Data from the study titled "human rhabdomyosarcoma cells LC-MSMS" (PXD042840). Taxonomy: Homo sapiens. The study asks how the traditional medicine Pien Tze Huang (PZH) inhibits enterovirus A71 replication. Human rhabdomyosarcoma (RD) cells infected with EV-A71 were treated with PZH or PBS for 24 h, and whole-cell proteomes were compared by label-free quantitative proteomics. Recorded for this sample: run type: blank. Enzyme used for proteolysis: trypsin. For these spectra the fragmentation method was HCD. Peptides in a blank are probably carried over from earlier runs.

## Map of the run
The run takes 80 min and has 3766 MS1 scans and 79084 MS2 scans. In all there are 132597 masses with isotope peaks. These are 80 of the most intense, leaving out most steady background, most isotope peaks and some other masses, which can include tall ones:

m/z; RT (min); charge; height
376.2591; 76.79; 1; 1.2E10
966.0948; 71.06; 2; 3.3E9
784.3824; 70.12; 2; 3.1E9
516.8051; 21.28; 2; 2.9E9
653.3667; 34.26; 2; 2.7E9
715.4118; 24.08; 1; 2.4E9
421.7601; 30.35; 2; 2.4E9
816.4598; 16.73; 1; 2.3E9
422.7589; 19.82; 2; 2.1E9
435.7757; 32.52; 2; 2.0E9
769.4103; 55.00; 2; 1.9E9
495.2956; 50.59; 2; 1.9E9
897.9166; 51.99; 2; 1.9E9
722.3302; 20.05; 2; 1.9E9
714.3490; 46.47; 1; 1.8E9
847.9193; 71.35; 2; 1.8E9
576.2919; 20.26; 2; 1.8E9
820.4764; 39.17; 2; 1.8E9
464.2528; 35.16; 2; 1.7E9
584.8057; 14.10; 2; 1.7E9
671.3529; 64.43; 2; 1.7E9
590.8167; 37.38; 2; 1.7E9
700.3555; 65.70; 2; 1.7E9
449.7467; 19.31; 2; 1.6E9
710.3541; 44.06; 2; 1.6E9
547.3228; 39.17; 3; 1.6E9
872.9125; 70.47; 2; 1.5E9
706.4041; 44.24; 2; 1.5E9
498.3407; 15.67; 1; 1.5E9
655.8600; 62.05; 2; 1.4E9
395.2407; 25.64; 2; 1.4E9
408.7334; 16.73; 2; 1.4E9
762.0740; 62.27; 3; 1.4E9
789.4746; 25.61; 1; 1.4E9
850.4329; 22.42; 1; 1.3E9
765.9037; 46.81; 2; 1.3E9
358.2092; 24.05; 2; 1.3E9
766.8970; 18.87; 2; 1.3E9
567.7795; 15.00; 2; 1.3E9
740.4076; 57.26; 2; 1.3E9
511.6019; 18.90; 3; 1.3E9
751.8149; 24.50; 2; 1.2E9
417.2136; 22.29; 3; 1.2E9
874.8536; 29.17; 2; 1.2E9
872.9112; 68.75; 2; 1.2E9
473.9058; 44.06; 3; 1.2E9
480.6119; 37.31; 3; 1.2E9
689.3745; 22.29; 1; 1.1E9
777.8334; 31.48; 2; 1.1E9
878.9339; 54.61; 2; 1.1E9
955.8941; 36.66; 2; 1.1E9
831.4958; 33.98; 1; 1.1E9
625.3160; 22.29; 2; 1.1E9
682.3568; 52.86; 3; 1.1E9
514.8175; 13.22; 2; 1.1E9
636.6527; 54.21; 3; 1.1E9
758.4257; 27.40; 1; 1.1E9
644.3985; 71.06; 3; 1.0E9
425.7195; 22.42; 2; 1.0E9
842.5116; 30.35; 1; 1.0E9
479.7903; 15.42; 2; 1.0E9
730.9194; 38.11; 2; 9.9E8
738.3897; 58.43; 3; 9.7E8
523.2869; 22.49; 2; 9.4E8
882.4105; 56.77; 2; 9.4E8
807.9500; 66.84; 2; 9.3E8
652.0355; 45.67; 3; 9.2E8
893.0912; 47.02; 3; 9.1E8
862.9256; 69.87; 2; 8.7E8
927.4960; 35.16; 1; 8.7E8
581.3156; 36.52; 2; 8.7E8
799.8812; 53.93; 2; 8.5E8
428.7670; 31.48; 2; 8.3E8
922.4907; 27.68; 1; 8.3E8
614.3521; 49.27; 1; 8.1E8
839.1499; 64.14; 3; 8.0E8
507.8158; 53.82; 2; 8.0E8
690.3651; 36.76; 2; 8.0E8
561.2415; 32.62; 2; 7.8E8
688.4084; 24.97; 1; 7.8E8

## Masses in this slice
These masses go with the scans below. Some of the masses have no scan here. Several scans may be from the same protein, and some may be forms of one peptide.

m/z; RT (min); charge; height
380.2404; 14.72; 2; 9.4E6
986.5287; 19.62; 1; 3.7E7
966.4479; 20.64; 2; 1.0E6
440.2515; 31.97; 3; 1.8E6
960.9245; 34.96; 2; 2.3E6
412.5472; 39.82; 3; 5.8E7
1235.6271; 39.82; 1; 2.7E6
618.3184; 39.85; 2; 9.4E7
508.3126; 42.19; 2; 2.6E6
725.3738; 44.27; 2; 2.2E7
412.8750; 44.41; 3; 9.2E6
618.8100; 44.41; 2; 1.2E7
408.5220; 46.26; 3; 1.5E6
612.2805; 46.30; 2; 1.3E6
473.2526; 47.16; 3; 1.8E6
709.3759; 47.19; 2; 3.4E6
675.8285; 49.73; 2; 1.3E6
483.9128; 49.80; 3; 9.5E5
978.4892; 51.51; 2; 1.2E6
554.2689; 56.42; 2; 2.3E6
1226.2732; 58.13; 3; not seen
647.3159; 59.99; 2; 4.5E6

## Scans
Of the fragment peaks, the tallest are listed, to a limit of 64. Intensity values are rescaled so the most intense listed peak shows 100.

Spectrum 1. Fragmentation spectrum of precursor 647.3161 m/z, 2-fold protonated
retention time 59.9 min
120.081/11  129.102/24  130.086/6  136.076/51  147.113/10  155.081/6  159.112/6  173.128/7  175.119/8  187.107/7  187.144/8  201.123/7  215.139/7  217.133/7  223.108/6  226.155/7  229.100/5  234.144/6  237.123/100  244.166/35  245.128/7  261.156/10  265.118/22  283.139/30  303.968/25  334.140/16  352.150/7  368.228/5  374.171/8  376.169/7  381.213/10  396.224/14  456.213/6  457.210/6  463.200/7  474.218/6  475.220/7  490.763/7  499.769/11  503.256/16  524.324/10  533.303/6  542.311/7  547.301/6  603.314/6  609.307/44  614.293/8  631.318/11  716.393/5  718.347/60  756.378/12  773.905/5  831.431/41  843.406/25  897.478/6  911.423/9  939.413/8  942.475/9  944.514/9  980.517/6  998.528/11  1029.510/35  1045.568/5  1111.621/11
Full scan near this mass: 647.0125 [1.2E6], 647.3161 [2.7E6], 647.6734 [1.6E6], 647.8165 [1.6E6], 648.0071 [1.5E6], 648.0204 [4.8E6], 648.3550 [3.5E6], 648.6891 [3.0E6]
Peak annotations:
m/z 120.081: immonium F
m/z 129.102: y1-H2O
m/z 130.086: y1-NH3
m/z 136.076: immonium Y
m/z 147.113: y1
m/z 159.112: internal-SV-CO
m/z 187.107: internal-SV
m/z 217.133: internal-FP-CO
m/z 229.100: internal-PM
m/z 234.144: y2
m/z 237.123: a2
m/z 245.128: internal-FP
m/z 265.118: b2
m/z 334.140: b3-H2O
m/z 352.150: b3
m/z 376.169: internal-FPM
m/z 381.213: y3
m/z 463.200: internal-SFPM
m/z 609.307: y5
m/z 756.378: y6
m/z 843.406: y7
m/z 942.475: y8
m/z 1029.510: y9
ID: TYSVSFPMFSK
Confidence: 0.99

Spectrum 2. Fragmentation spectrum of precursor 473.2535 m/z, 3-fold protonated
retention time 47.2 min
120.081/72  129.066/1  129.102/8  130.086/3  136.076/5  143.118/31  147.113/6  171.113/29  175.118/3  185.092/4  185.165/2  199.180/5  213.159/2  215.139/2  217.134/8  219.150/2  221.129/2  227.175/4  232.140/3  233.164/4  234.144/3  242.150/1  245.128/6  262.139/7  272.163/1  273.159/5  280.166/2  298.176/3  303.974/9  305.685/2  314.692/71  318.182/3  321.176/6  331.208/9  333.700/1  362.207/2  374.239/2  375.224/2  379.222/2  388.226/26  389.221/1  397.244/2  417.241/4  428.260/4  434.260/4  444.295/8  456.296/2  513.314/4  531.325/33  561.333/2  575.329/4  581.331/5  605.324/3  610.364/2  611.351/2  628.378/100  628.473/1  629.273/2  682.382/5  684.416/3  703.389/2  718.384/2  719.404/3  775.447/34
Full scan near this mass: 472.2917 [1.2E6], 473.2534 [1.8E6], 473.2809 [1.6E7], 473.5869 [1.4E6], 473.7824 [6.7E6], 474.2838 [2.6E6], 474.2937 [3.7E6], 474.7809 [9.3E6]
Peak annotations:
m/z 120.081: immonium F
m/z 129.102: y1-H2O
m/z 130.086: y1-NH3
m/z 136.076: immonium Y
m/z 147.113: y1
m/z 234.144: y2
m/z 321.176: y3
m/z 417.241: y4-NH3
m/z 434.260: y4
m/z 581.331: y5
m/z 605.324: b5
m/z 682.382: y6
ID: AKEIYMTFLSSK
Confidence: 0.99

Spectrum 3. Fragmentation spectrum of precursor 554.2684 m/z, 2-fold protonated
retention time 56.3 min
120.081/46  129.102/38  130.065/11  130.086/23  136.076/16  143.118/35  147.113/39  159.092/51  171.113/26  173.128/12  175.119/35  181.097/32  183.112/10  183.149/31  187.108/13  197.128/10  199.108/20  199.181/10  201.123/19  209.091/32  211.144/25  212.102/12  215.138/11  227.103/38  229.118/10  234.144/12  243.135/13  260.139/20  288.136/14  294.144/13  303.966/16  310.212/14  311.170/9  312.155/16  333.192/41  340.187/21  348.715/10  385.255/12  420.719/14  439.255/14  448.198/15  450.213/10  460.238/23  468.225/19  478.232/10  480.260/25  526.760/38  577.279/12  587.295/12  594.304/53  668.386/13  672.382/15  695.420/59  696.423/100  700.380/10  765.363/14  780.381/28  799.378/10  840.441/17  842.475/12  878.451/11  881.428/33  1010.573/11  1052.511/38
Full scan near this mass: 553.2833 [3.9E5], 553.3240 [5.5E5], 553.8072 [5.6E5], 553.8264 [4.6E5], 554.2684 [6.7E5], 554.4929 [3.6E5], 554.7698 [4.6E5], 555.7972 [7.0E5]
Peak annotations:
m/z 120.081: immonium F
m/z 129.102: y1-H2O
m/z 130.086: y1-NH3
m/z 147.113: y1
m/z 159.092: immonium W
m/z 199.108: a2
m/z 209.091: b2-H2O
m/z 227.103: b2
m/z 333.192: y2
m/z 448.198: internal-WNF
m/z 480.260: y3
m/z 577.279: y4-NH3
m/z 594.304: y4
m/z 780.381: y5
m/z 881.428: y6
ID: EPTWNFWK
Confidence: 0.99

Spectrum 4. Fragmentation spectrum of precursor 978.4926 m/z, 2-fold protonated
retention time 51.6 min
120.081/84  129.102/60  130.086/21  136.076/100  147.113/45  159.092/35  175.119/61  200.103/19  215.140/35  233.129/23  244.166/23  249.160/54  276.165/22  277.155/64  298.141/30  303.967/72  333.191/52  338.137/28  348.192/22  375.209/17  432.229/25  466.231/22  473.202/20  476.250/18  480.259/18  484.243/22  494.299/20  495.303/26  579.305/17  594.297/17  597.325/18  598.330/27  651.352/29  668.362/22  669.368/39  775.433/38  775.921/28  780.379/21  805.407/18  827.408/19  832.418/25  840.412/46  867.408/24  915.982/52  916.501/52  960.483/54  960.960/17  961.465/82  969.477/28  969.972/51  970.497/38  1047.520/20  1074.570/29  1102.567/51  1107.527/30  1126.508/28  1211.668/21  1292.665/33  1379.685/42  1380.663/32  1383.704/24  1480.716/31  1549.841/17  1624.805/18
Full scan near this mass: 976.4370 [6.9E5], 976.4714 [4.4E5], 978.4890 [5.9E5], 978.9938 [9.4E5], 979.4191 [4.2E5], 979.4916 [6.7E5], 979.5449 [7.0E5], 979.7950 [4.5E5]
Relative to scan 3, this peptide measures about 848.45 Da heavier. Shared peaks include that scan's y1, y2, y3, y4 and y5.
Peak annotations:
m/z 120.081: immonium F
m/z 129.102: y1-H2O
m/z 130.086: y1-NH3
m/z 136.076: immonium Y
m/z 147.113: y1
m/z 159.092: immonium W
m/z 200.103: internal-AQ
m/z 249.160: a2
m/z 277.155: b2
m/z 333.191: y2
m/z 348.192: b3
m/z 476.250: b4
m/z 480.259: y3
m/z 594.297: y4
m/z 780.379: y5
m/z 832.418: b8-NH3
m/z 840.412: y14++
m/z 960.483: b9-H2O
m/z 961.465: b9-NH3
m/z 969.477: precursor-H2O++
m/z 969.972: precursor-NH3++
m/z 1107.527: y8
m/z 1379.685: y11
m/z 1480.716: y12
ID: YLAQTSGKEPTWNFWK
Confidence: 0.99

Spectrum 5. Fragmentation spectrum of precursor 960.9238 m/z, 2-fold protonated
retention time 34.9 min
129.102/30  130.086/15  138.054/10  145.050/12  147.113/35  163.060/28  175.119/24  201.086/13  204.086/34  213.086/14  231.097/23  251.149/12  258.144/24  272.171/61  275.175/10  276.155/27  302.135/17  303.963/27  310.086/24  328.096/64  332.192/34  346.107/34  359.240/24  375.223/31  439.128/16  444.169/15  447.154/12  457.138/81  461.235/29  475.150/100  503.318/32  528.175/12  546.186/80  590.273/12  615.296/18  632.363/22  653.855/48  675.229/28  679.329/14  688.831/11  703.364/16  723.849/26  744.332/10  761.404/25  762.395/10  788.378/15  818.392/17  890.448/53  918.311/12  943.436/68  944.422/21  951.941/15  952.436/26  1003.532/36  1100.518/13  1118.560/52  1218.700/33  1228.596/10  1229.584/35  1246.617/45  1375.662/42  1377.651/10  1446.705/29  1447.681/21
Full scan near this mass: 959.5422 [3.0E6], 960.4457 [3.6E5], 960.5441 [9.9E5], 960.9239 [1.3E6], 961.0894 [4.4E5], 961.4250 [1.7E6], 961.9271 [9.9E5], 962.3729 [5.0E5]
Peak annotations:
m/z 129.102: y1-H2O
m/z 130.086: y1-NH3
m/z 147.113: y1
m/z 201.086: internal-EA
m/z 213.086: internal-TE-H2O
m/z 231.097: internal-TE
m/z 258.144: y2-H2O
m/z 276.155: y2
m/z 302.135: internal-TEA
m/z 328.096: b3-H2O
m/z 346.107: b3
m/z 375.223: y3
m/z 447.154: a4
m/z 457.138: b4-H2O
m/z 475.150: b4
m/z 503.318: y4
m/z 528.175: b5-H2O
m/z 546.186: b5
m/z 615.296: y10-NH3++
m/z 632.363: y5
m/z 675.229: b6
m/z 679.329: y11-H2O++
m/z 723.849: y12++
m/z 761.404: y6
m/z 788.378: y13++
m/z 890.448: y7
m/z 918.311: b8
m/z 1003.532: y8
m/z 1118.560: y9
m/z 1228.596: y10-H2O
m/z 1229.584: y10-NH3
m/z 1246.617: y10
m/z 1375.662: y11
m/z 1446.705: y12
ID: C[Pyro-carbamidomethyl]TTEAEQDIEEEKVEK
Confidence: 0.70
Runners-up: none of these [0.30]

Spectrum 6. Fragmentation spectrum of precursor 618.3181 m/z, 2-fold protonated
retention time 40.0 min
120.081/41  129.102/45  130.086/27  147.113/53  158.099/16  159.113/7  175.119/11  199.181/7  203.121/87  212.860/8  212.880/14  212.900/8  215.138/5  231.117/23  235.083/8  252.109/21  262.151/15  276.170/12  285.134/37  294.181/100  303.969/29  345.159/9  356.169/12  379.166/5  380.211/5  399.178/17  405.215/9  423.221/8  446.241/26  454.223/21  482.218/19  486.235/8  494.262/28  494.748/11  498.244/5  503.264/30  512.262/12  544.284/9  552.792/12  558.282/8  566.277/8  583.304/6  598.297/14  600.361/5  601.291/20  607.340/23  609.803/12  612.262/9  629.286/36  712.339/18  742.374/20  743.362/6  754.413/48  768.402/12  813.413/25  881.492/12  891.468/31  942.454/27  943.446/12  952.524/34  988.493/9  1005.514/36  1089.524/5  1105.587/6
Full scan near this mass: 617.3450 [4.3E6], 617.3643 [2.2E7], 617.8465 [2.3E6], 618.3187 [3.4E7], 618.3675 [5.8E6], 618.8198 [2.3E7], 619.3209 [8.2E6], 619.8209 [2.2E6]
Peak annotations:
m/z 120.081: immonium F
m/z 129.102: y1-H2O
m/z 130.086: y1-NH3
m/z 147.113: y1
m/z 203.121: a2
m/z 231.117: b2
m/z 252.109: internal-NH
m/z 276.170: y2-H2O
m/z 285.134: internal-HF
m/z 294.181: y2
m/z 345.159: b3
m/z 399.178: internal-NHF
m/z 405.215: y3-H2O
m/z 423.221: y3
m/z 446.241: y7++
m/z 454.223: a4
m/z 482.218: b4
m/z 494.262: y4
m/z 494.748: y8-NH3++
m/z 498.244: internal-VNHF
m/z 503.264: y8++
m/z 512.262: internal-NHFI
m/z 544.284: y9-NH3++
m/z 552.792: y9++
m/z 601.291: a5
m/z 607.340: y5
m/z 609.803: precursor-NH3++
m/z 612.262: b5-NH3
m/z 629.286: b5
m/z 742.374: b6
m/z 754.413: y6
m/z 813.413: b7
m/z 891.468: y7
m/z 942.454: b8
m/z 988.493: y8-NH3
m/z 1005.514: y8
m/z 1089.524: b9
ID: MVNHFIAEFK
Confidence: 0.99

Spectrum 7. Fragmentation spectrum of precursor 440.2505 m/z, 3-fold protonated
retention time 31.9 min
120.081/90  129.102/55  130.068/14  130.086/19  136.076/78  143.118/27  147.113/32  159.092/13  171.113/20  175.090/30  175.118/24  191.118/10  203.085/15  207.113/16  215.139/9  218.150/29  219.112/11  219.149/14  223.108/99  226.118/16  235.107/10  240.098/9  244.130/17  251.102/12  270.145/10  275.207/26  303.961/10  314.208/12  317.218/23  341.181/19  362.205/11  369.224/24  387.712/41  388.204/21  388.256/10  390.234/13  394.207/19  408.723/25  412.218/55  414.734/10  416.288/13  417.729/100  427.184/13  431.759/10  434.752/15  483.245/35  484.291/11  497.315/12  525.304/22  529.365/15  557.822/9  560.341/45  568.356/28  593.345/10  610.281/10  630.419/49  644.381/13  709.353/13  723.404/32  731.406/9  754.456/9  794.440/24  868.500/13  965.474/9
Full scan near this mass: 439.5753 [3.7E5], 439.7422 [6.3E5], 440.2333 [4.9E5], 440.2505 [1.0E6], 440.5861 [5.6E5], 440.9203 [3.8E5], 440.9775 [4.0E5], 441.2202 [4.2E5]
Peak annotations:
m/z 129.102: y1-H2O
m/z 130.086: y1-NH3
m/z 136.076: immonium Y
m/z 147.113: y1
m/z 171.113: a2
m/z 226.118: internal-TAA-H2O
m/z 244.130: internal-TAA
m/z 270.145: b3
m/z 275.207: y2
m/z 341.181: b4
m/z 362.205: y6++
m/z 390.234: y3
m/z 394.207: b5-H2O
m/z 412.218: b5
m/z 525.304: b6
m/z 560.341: y5
m/z 723.404: y6
m/z 794.440: y7
ID: PTAAAIAYGLDKK
Confidence: 0.99

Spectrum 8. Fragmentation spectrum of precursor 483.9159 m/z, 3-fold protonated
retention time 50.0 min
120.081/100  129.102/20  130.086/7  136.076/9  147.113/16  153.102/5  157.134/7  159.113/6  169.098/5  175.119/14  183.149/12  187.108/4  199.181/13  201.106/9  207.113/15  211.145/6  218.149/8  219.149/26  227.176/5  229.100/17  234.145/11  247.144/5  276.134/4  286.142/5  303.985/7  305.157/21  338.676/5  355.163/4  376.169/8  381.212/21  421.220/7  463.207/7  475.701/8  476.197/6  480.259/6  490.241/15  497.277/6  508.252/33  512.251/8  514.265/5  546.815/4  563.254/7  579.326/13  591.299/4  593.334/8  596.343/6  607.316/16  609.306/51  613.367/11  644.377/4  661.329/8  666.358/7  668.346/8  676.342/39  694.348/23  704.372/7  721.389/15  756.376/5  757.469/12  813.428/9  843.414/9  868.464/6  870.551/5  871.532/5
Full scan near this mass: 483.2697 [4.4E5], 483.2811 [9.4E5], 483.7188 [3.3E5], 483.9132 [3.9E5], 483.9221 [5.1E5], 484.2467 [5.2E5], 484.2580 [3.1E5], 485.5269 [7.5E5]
Compared with scan 1, this peptide measures about 156.11 Da heavier. Recurring here: that scan's y1, y2, y3, y5, y6 and y7. Moved by the same mass: that scan's b2 to 421.220 (b3 here), b3 to 508.252 (b4 here).
Peak annotations:
m/z 120.081: immonium F
m/z 129.102: y1-H2O
m/z 130.086: y1-NH3
m/z 136.076: immonium Y
m/z 147.113: y1
m/z 159.113: internal-SV-CO
m/z 169.098: internal-SV-H2O
m/z 187.108: internal-SV
m/z 201.106: internal-PM-CO
m/z 229.100: internal-PM
m/z 234.145: y2
m/z 305.157: y5++
m/z 338.676: b6-H2O++
m/z 376.169: internal-FPM
m/z 381.212: y3
m/z 421.220: b3
m/z 480.259: a4
m/z 490.241: b4-H2O
m/z 508.252: b4
m/z 512.251: y4
m/z 579.326: a5
m/z 591.299: y5-H2O
m/z 607.316: b5
m/z 609.306: y5
m/z 666.358: a6
m/z 676.342: b6-H2O
m/z 694.348: b6
m/z 756.376: y6
m/z 843.414: y7
ID: RTYSVSFPMFSK
Confidence: 0.90

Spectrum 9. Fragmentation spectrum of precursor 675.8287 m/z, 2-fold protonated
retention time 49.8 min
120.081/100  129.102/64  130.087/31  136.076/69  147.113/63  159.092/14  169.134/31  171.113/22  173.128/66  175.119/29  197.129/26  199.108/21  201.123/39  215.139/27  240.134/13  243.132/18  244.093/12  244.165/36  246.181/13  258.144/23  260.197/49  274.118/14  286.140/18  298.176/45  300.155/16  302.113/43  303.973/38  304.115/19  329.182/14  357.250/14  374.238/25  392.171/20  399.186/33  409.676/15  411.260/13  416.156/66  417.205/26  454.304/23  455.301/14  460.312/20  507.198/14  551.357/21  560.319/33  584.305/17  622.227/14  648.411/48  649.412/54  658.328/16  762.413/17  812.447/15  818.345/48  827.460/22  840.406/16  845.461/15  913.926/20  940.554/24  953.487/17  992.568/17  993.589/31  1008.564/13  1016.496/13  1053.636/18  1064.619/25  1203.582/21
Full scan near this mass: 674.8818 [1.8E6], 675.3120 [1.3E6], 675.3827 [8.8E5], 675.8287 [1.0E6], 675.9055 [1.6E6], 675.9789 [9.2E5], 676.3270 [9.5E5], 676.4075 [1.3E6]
Peak annotations:
m/z 120.081: immonium F
m/z 129.102: y1-H2O
m/z 130.087: y1-NH3
m/z 147.113: y1
m/z 246.181: y2
m/z 827.460: y7-H2O
m/z 845.461: y7
m/z 1203.582: y10
ID: FN[Deamidated]DQDIEEIVK
Confidence: 0.70
Runners-up: none of these [0.30]

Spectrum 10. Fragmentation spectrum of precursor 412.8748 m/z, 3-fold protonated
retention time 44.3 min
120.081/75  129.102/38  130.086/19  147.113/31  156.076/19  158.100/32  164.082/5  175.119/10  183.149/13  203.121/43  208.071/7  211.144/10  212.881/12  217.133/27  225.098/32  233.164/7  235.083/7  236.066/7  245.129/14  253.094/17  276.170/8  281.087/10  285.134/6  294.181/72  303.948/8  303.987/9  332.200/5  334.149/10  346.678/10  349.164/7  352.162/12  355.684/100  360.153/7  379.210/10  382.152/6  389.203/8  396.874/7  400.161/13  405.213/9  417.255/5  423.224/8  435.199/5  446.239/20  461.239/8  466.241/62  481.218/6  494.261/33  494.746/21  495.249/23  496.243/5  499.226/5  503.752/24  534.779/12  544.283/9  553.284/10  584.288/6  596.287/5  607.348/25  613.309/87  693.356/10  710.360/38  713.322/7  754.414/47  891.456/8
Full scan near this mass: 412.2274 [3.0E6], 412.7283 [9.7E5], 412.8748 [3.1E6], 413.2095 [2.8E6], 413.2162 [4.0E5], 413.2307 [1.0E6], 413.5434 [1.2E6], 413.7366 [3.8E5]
Compared with scan 6, the neutral mass is about 0.98 Da heavier. Recurring here: scan 6's y1, y2, y3, y4, y5, y6 and y7++. Moved by the same mass, divided by the ion's charge: that scan's y8++ to 503.752, y9++ to 553.284.
Peak annotations:
m/z 120.081: immonium F
m/z 129.102: y1-H2O
m/z 130.086: y1-NH3
m/z 147.113: y1
m/z 203.121: a2
m/z 276.170: y2-H2O
m/z 294.181: y2
m/z 352.162: internal-VN[Deamidated]H
m/z 400.161: internal-N[Deamidated]HF
m/z 405.213: y3-H2O
m/z 423.224: y3
m/z 446.239: y7++
m/z 461.239: internal-FIAE
m/z 494.261: y4
m/z 494.746: y8-H2O++
m/z 495.249: y8-H2O++ M+1
m/z 499.226: internal-VN[Deamidated]HF
m/z 503.752: y8++
m/z 544.283: y9-H2O++
m/z 553.284: y9++
m/z 607.348: y5
m/z 754.414: y6
ID: MVN[Deamidated]HFIAEFK
Confidence: 0.99

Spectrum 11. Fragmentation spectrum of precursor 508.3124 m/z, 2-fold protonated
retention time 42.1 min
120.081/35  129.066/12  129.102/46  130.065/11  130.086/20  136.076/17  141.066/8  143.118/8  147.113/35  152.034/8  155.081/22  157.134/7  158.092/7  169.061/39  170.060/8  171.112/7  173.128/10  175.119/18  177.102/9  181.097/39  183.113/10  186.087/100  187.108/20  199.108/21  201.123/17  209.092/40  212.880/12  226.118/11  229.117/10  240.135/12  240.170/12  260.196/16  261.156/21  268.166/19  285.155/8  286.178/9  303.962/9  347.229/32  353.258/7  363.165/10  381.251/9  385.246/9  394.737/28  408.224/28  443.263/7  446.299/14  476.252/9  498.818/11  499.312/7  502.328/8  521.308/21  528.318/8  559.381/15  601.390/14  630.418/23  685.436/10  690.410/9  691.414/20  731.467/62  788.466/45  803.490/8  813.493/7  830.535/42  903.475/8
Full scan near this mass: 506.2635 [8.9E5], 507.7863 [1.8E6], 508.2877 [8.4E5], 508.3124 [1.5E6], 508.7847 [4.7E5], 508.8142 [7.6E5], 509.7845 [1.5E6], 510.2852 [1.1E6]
Peak annotations:
m/z 129.102: y1-H2O
m/z 130.086: y1-NH3
m/z 147.113: y1
m/z 158.092: a2
m/z 169.061: b2-NH3
m/z 186.087: b2
m/z 260.196: y2
m/z 268.166: internal-TAL-H2O
m/z 285.155: b3
m/z 286.178: internal-TAL
m/z 347.229: y3
m/z 385.246: internal-VTAL
m/z 446.299: y4
m/z 559.381: y5
m/z 630.418: y6
m/z 731.467: y7
m/z 830.535: y8
ID: GQVTALVSLK
Confidence: 0.99

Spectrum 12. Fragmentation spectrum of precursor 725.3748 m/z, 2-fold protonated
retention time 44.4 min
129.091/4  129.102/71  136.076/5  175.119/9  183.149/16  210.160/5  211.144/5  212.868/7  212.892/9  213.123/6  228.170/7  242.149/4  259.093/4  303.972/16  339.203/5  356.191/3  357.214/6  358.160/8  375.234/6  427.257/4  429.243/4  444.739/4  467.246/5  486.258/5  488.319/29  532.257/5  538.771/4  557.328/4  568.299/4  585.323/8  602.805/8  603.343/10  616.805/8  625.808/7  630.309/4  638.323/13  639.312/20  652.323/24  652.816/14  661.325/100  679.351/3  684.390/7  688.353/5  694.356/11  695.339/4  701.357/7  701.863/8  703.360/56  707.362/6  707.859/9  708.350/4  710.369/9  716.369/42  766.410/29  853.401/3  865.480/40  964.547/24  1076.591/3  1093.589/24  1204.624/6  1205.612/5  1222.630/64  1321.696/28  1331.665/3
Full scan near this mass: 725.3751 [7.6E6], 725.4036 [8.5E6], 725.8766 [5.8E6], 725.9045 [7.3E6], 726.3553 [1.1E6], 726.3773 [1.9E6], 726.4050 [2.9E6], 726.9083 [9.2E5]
Peak annotations: -
ID: not identified
Part of the spectrum fits: KVEEVVYDLSIR [z=2] - y1 175.119, b2 228.170, b3 357.214, y3 375.234, b4 486.258, y4 488.319, b5 585.323, y5 603.343, b6 684.390, y6 766.410, y7 865.480, y8 964.547, y9 1093.589, y10 1222.630, y11 1321.696

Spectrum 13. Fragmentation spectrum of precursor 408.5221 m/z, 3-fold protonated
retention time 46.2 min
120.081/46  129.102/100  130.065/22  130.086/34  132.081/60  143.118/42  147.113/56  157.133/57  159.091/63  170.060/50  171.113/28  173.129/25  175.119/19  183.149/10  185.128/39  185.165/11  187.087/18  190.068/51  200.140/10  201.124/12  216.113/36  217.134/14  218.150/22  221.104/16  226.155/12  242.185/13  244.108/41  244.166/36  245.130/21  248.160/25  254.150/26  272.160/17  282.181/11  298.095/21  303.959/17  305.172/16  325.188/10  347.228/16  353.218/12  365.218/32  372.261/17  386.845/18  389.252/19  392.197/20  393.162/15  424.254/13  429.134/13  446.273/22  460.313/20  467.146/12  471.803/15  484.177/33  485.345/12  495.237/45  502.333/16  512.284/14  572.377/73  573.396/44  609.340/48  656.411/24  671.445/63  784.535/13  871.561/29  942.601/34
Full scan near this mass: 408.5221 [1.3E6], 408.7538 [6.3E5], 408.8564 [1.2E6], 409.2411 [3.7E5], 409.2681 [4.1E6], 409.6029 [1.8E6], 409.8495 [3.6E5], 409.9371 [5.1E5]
Peak annotations:
m/z 120.081: immonium F
m/z 129.102: y1-H2O
m/z 130.086: y1-NH3
m/z 147.113: y1
m/z 159.091: immonium W
m/z 200.140: y2-H2O
m/z 201.124: y2-NH3
m/z 218.150: y2
m/z 305.172: y5++
m/z 365.218: y3
m/z 392.197: internal-PFF
m/z 429.134: internal-C[Carbamidomethyl]HM
m/z 484.177: b3
m/z 512.284: y4
m/z 609.340: y5
ID: WC[Carbamidomethyl]HMPFFAK
Confidence: 0.99

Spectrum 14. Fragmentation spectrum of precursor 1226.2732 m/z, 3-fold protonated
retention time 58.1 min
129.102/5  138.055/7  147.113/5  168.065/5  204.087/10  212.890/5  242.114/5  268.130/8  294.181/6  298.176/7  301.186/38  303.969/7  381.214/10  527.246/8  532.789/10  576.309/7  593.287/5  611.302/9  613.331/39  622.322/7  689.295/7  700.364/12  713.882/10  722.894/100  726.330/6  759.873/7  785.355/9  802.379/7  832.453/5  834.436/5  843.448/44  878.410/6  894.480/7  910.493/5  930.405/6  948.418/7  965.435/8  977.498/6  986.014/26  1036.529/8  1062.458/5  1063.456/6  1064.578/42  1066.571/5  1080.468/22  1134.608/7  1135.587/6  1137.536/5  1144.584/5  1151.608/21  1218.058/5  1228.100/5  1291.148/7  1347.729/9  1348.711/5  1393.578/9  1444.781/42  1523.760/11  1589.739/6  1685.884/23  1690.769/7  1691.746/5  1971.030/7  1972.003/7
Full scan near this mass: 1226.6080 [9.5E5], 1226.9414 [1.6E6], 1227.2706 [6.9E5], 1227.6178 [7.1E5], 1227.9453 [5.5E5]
Peak annotations:
m/z 129.102: y1-H2O
m/z 147.113: y1
m/z 242.114: internal-PGS
m/z 294.181: internal-PPV
m/z 298.176: internal-VTP
m/z 301.186: y3
m/z 381.214: internal-SPPV
m/z 527.246: internal-PSTPGS
m/z 532.789: y12++
m/z 576.309: y13++
m/z 613.331: y7
m/z 689.295: b7
m/z 700.364: y8
m/z 713.882: y16-H2O++
m/z 722.894: y16++
m/z 785.355: b8-NH3
m/z 802.379: b8
m/z 834.436: y19-H2O++
m/z 843.448: y19++
m/z 910.493: y10
m/z 948.418: b9-NH3
m/z 965.435: b9
m/z 977.498: y22-NH3++
m/z 986.014: y22++
m/z 1036.529: y23++
m/z 1062.458: b10-H2O
m/z 1063.456: b10-NH3
m/z 1064.578: y12
m/z 1080.468: b10
m/z 1151.608: y13
m/z 1347.729: y15
m/z 1393.578: b13
m/z 1444.781: y16
m/z 1685.884: y19
m/z 1971.030: y22
ID: AMVADNSLYDPESP[Oxidation]VTPSTPGSPPVSPGPLSPGGTPGK
Confidence: 0.55
Runners-up: AMVADNSLYDP[Oxidation]ESPVTPSTPGSPPVSPGPLSPGGTPGK [0.35]
The peaks do not settle the modification site.

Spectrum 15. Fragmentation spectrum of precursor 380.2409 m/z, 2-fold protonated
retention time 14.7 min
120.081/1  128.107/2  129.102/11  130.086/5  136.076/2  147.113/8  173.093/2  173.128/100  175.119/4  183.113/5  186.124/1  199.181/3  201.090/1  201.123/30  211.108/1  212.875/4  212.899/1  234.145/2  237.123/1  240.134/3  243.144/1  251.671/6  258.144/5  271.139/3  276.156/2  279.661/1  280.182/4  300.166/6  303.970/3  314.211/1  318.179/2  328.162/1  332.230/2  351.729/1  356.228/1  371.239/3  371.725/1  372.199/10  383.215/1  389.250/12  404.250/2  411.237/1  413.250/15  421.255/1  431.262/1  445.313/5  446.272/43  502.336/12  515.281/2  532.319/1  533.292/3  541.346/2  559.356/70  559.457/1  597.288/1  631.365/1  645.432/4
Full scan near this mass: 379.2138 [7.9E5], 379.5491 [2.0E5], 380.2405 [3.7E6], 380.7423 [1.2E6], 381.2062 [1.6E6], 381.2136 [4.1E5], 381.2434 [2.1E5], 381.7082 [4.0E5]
Peak annotations:
m/z 173.128: a2
m/z 175.119: y1
m/z 183.113: b2-H2O
m/z 201.123: b2
m/z 240.134: b3-H2O
m/z 251.671: y4++
m/z 258.144: b3
m/z 280.182: y5++
m/z 371.239: precursor-H2O++
m/z 371.725: precursor-NH3++
m/z 389.250: y3
m/z 502.336: y4
m/z 541.346: y5-H2O
m/z 559.356: y5
ID: SLGLTIR
Confidence: 0.35
Runners-up: SILGNKK [0.20]; none of these [0.45]
More than one sequence is compatible with the scan.

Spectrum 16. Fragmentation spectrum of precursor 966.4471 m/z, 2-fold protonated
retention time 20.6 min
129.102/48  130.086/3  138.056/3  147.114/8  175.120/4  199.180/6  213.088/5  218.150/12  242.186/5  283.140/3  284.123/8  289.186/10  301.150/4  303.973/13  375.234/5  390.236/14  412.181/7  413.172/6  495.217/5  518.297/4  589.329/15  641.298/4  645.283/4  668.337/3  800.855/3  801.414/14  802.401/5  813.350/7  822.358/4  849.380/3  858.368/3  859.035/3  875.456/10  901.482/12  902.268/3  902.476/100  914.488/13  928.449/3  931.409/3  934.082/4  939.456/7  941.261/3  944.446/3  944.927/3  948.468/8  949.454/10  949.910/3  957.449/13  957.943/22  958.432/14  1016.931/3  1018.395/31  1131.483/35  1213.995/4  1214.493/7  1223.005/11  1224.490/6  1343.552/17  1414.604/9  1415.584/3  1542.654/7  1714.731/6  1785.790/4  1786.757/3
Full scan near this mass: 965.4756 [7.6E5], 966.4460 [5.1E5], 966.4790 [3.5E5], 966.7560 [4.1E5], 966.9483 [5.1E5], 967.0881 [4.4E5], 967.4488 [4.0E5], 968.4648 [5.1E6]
Peak annotations:
m/z 129.102: y1-H2O
m/z 130.086: y1-NH3
m/z 147.114: y1
m/z 213.088: internal-PD
m/z 218.150: y2
m/z 283.140: internal-AQT-H2O
m/z 284.123: internal-PDA
m/z 289.186: y3
m/z 301.150: internal-AQT
m/z 390.236: y4
m/z 412.181: internal-PDAQ
m/z 518.297: y5
m/z 589.329: y6
m/z 645.283: b5
m/z 801.414: y8
m/z 813.350: b14-H2O++
m/z 822.358: b14++
m/z 914.488: y9
m/z 957.449: precursor-H2O++
m/z 957.943: precursor-NH3++
m/z 1018.395: b8
m/z 1131.483: b9
m/z 1343.552: b11
m/z 1414.604: b12
m/z 1542.654: b13
m/z 1714.731: b15
m/z 1785.790: b16
ID: RTEEEEEDLPDAQTAAK
Confidence: 0.99

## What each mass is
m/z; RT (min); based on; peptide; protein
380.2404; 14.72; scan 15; SLGLTIR (only a guess); -
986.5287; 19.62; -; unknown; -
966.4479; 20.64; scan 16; RTEEEEEDLPDAQTAAK; RGS10
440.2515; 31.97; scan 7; PTAAAIAYGLDKK; HSPA8 (or a close relative)
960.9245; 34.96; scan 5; C[Pyro-carbamidomethyl]TTEAEQDIEEEKVEK (uncertain); RELL1, if the peptide is right
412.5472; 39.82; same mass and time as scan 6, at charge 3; MVNHFIAEFK; HSPA8
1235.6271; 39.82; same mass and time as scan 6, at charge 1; MVNHFIAEFK; HSPA8
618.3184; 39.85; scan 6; MVNHFIAEFK; HSPA8
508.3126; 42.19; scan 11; GQVTALVSLK; BCCIP
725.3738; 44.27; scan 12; unknown; -
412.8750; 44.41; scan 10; MVN[Deamidated]HFIAEFK; HSPA8
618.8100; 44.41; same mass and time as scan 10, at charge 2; MVN[Deamidated]HFIAEFK; HSPA8
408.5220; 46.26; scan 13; WC[Carbamidomethyl]HMPFFAK; RTF1
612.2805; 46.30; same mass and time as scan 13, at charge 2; WC[Carbamidomethyl]HMPFFAK; RTF1
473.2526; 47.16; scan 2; AKEIYMTFLSSK; RGS10
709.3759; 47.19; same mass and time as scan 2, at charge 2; AKEIYMTFLSSK; RGS10
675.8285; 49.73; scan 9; FN[Deamidated]DQDIEEIVK (uncertain); RTF1, if the peptide is right
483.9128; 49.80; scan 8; RTYSVSFPMFSK; GPX7
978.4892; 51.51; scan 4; YLAQTSGKEPTWNFWK; GPX7
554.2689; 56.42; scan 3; EPTWNFWK; GPX7
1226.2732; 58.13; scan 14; AMVADNSLYDPESP[Oxidation]VTPSTPGSPPVSPGPLSPGGTPGK (site uncertain); RELL1
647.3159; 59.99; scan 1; TYSVSFPMFSK; GPX7

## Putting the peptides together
- Scans 1, 3, 4 and 8: 4 peptides of Glutathione peroxidase 7 (GPX7, Q96SL4). These scans cover residues 106-117 and 131-146 of its 187 residues.
- Scans 2 and 16: 2 peptides of Regulator of G-protein signaling 10 (RGS10, O43665). These scans cover residues 90-101 and 157-173 of its 181 residues.
- Scans 6, 7 and 10: 2 peptides of Heat shock cognate 71 kDa protein (HSPA8, P11142). These scans cover residues 176-188 and 237-246 of its 646 residues. 1 of the peptides could also come from a close relative.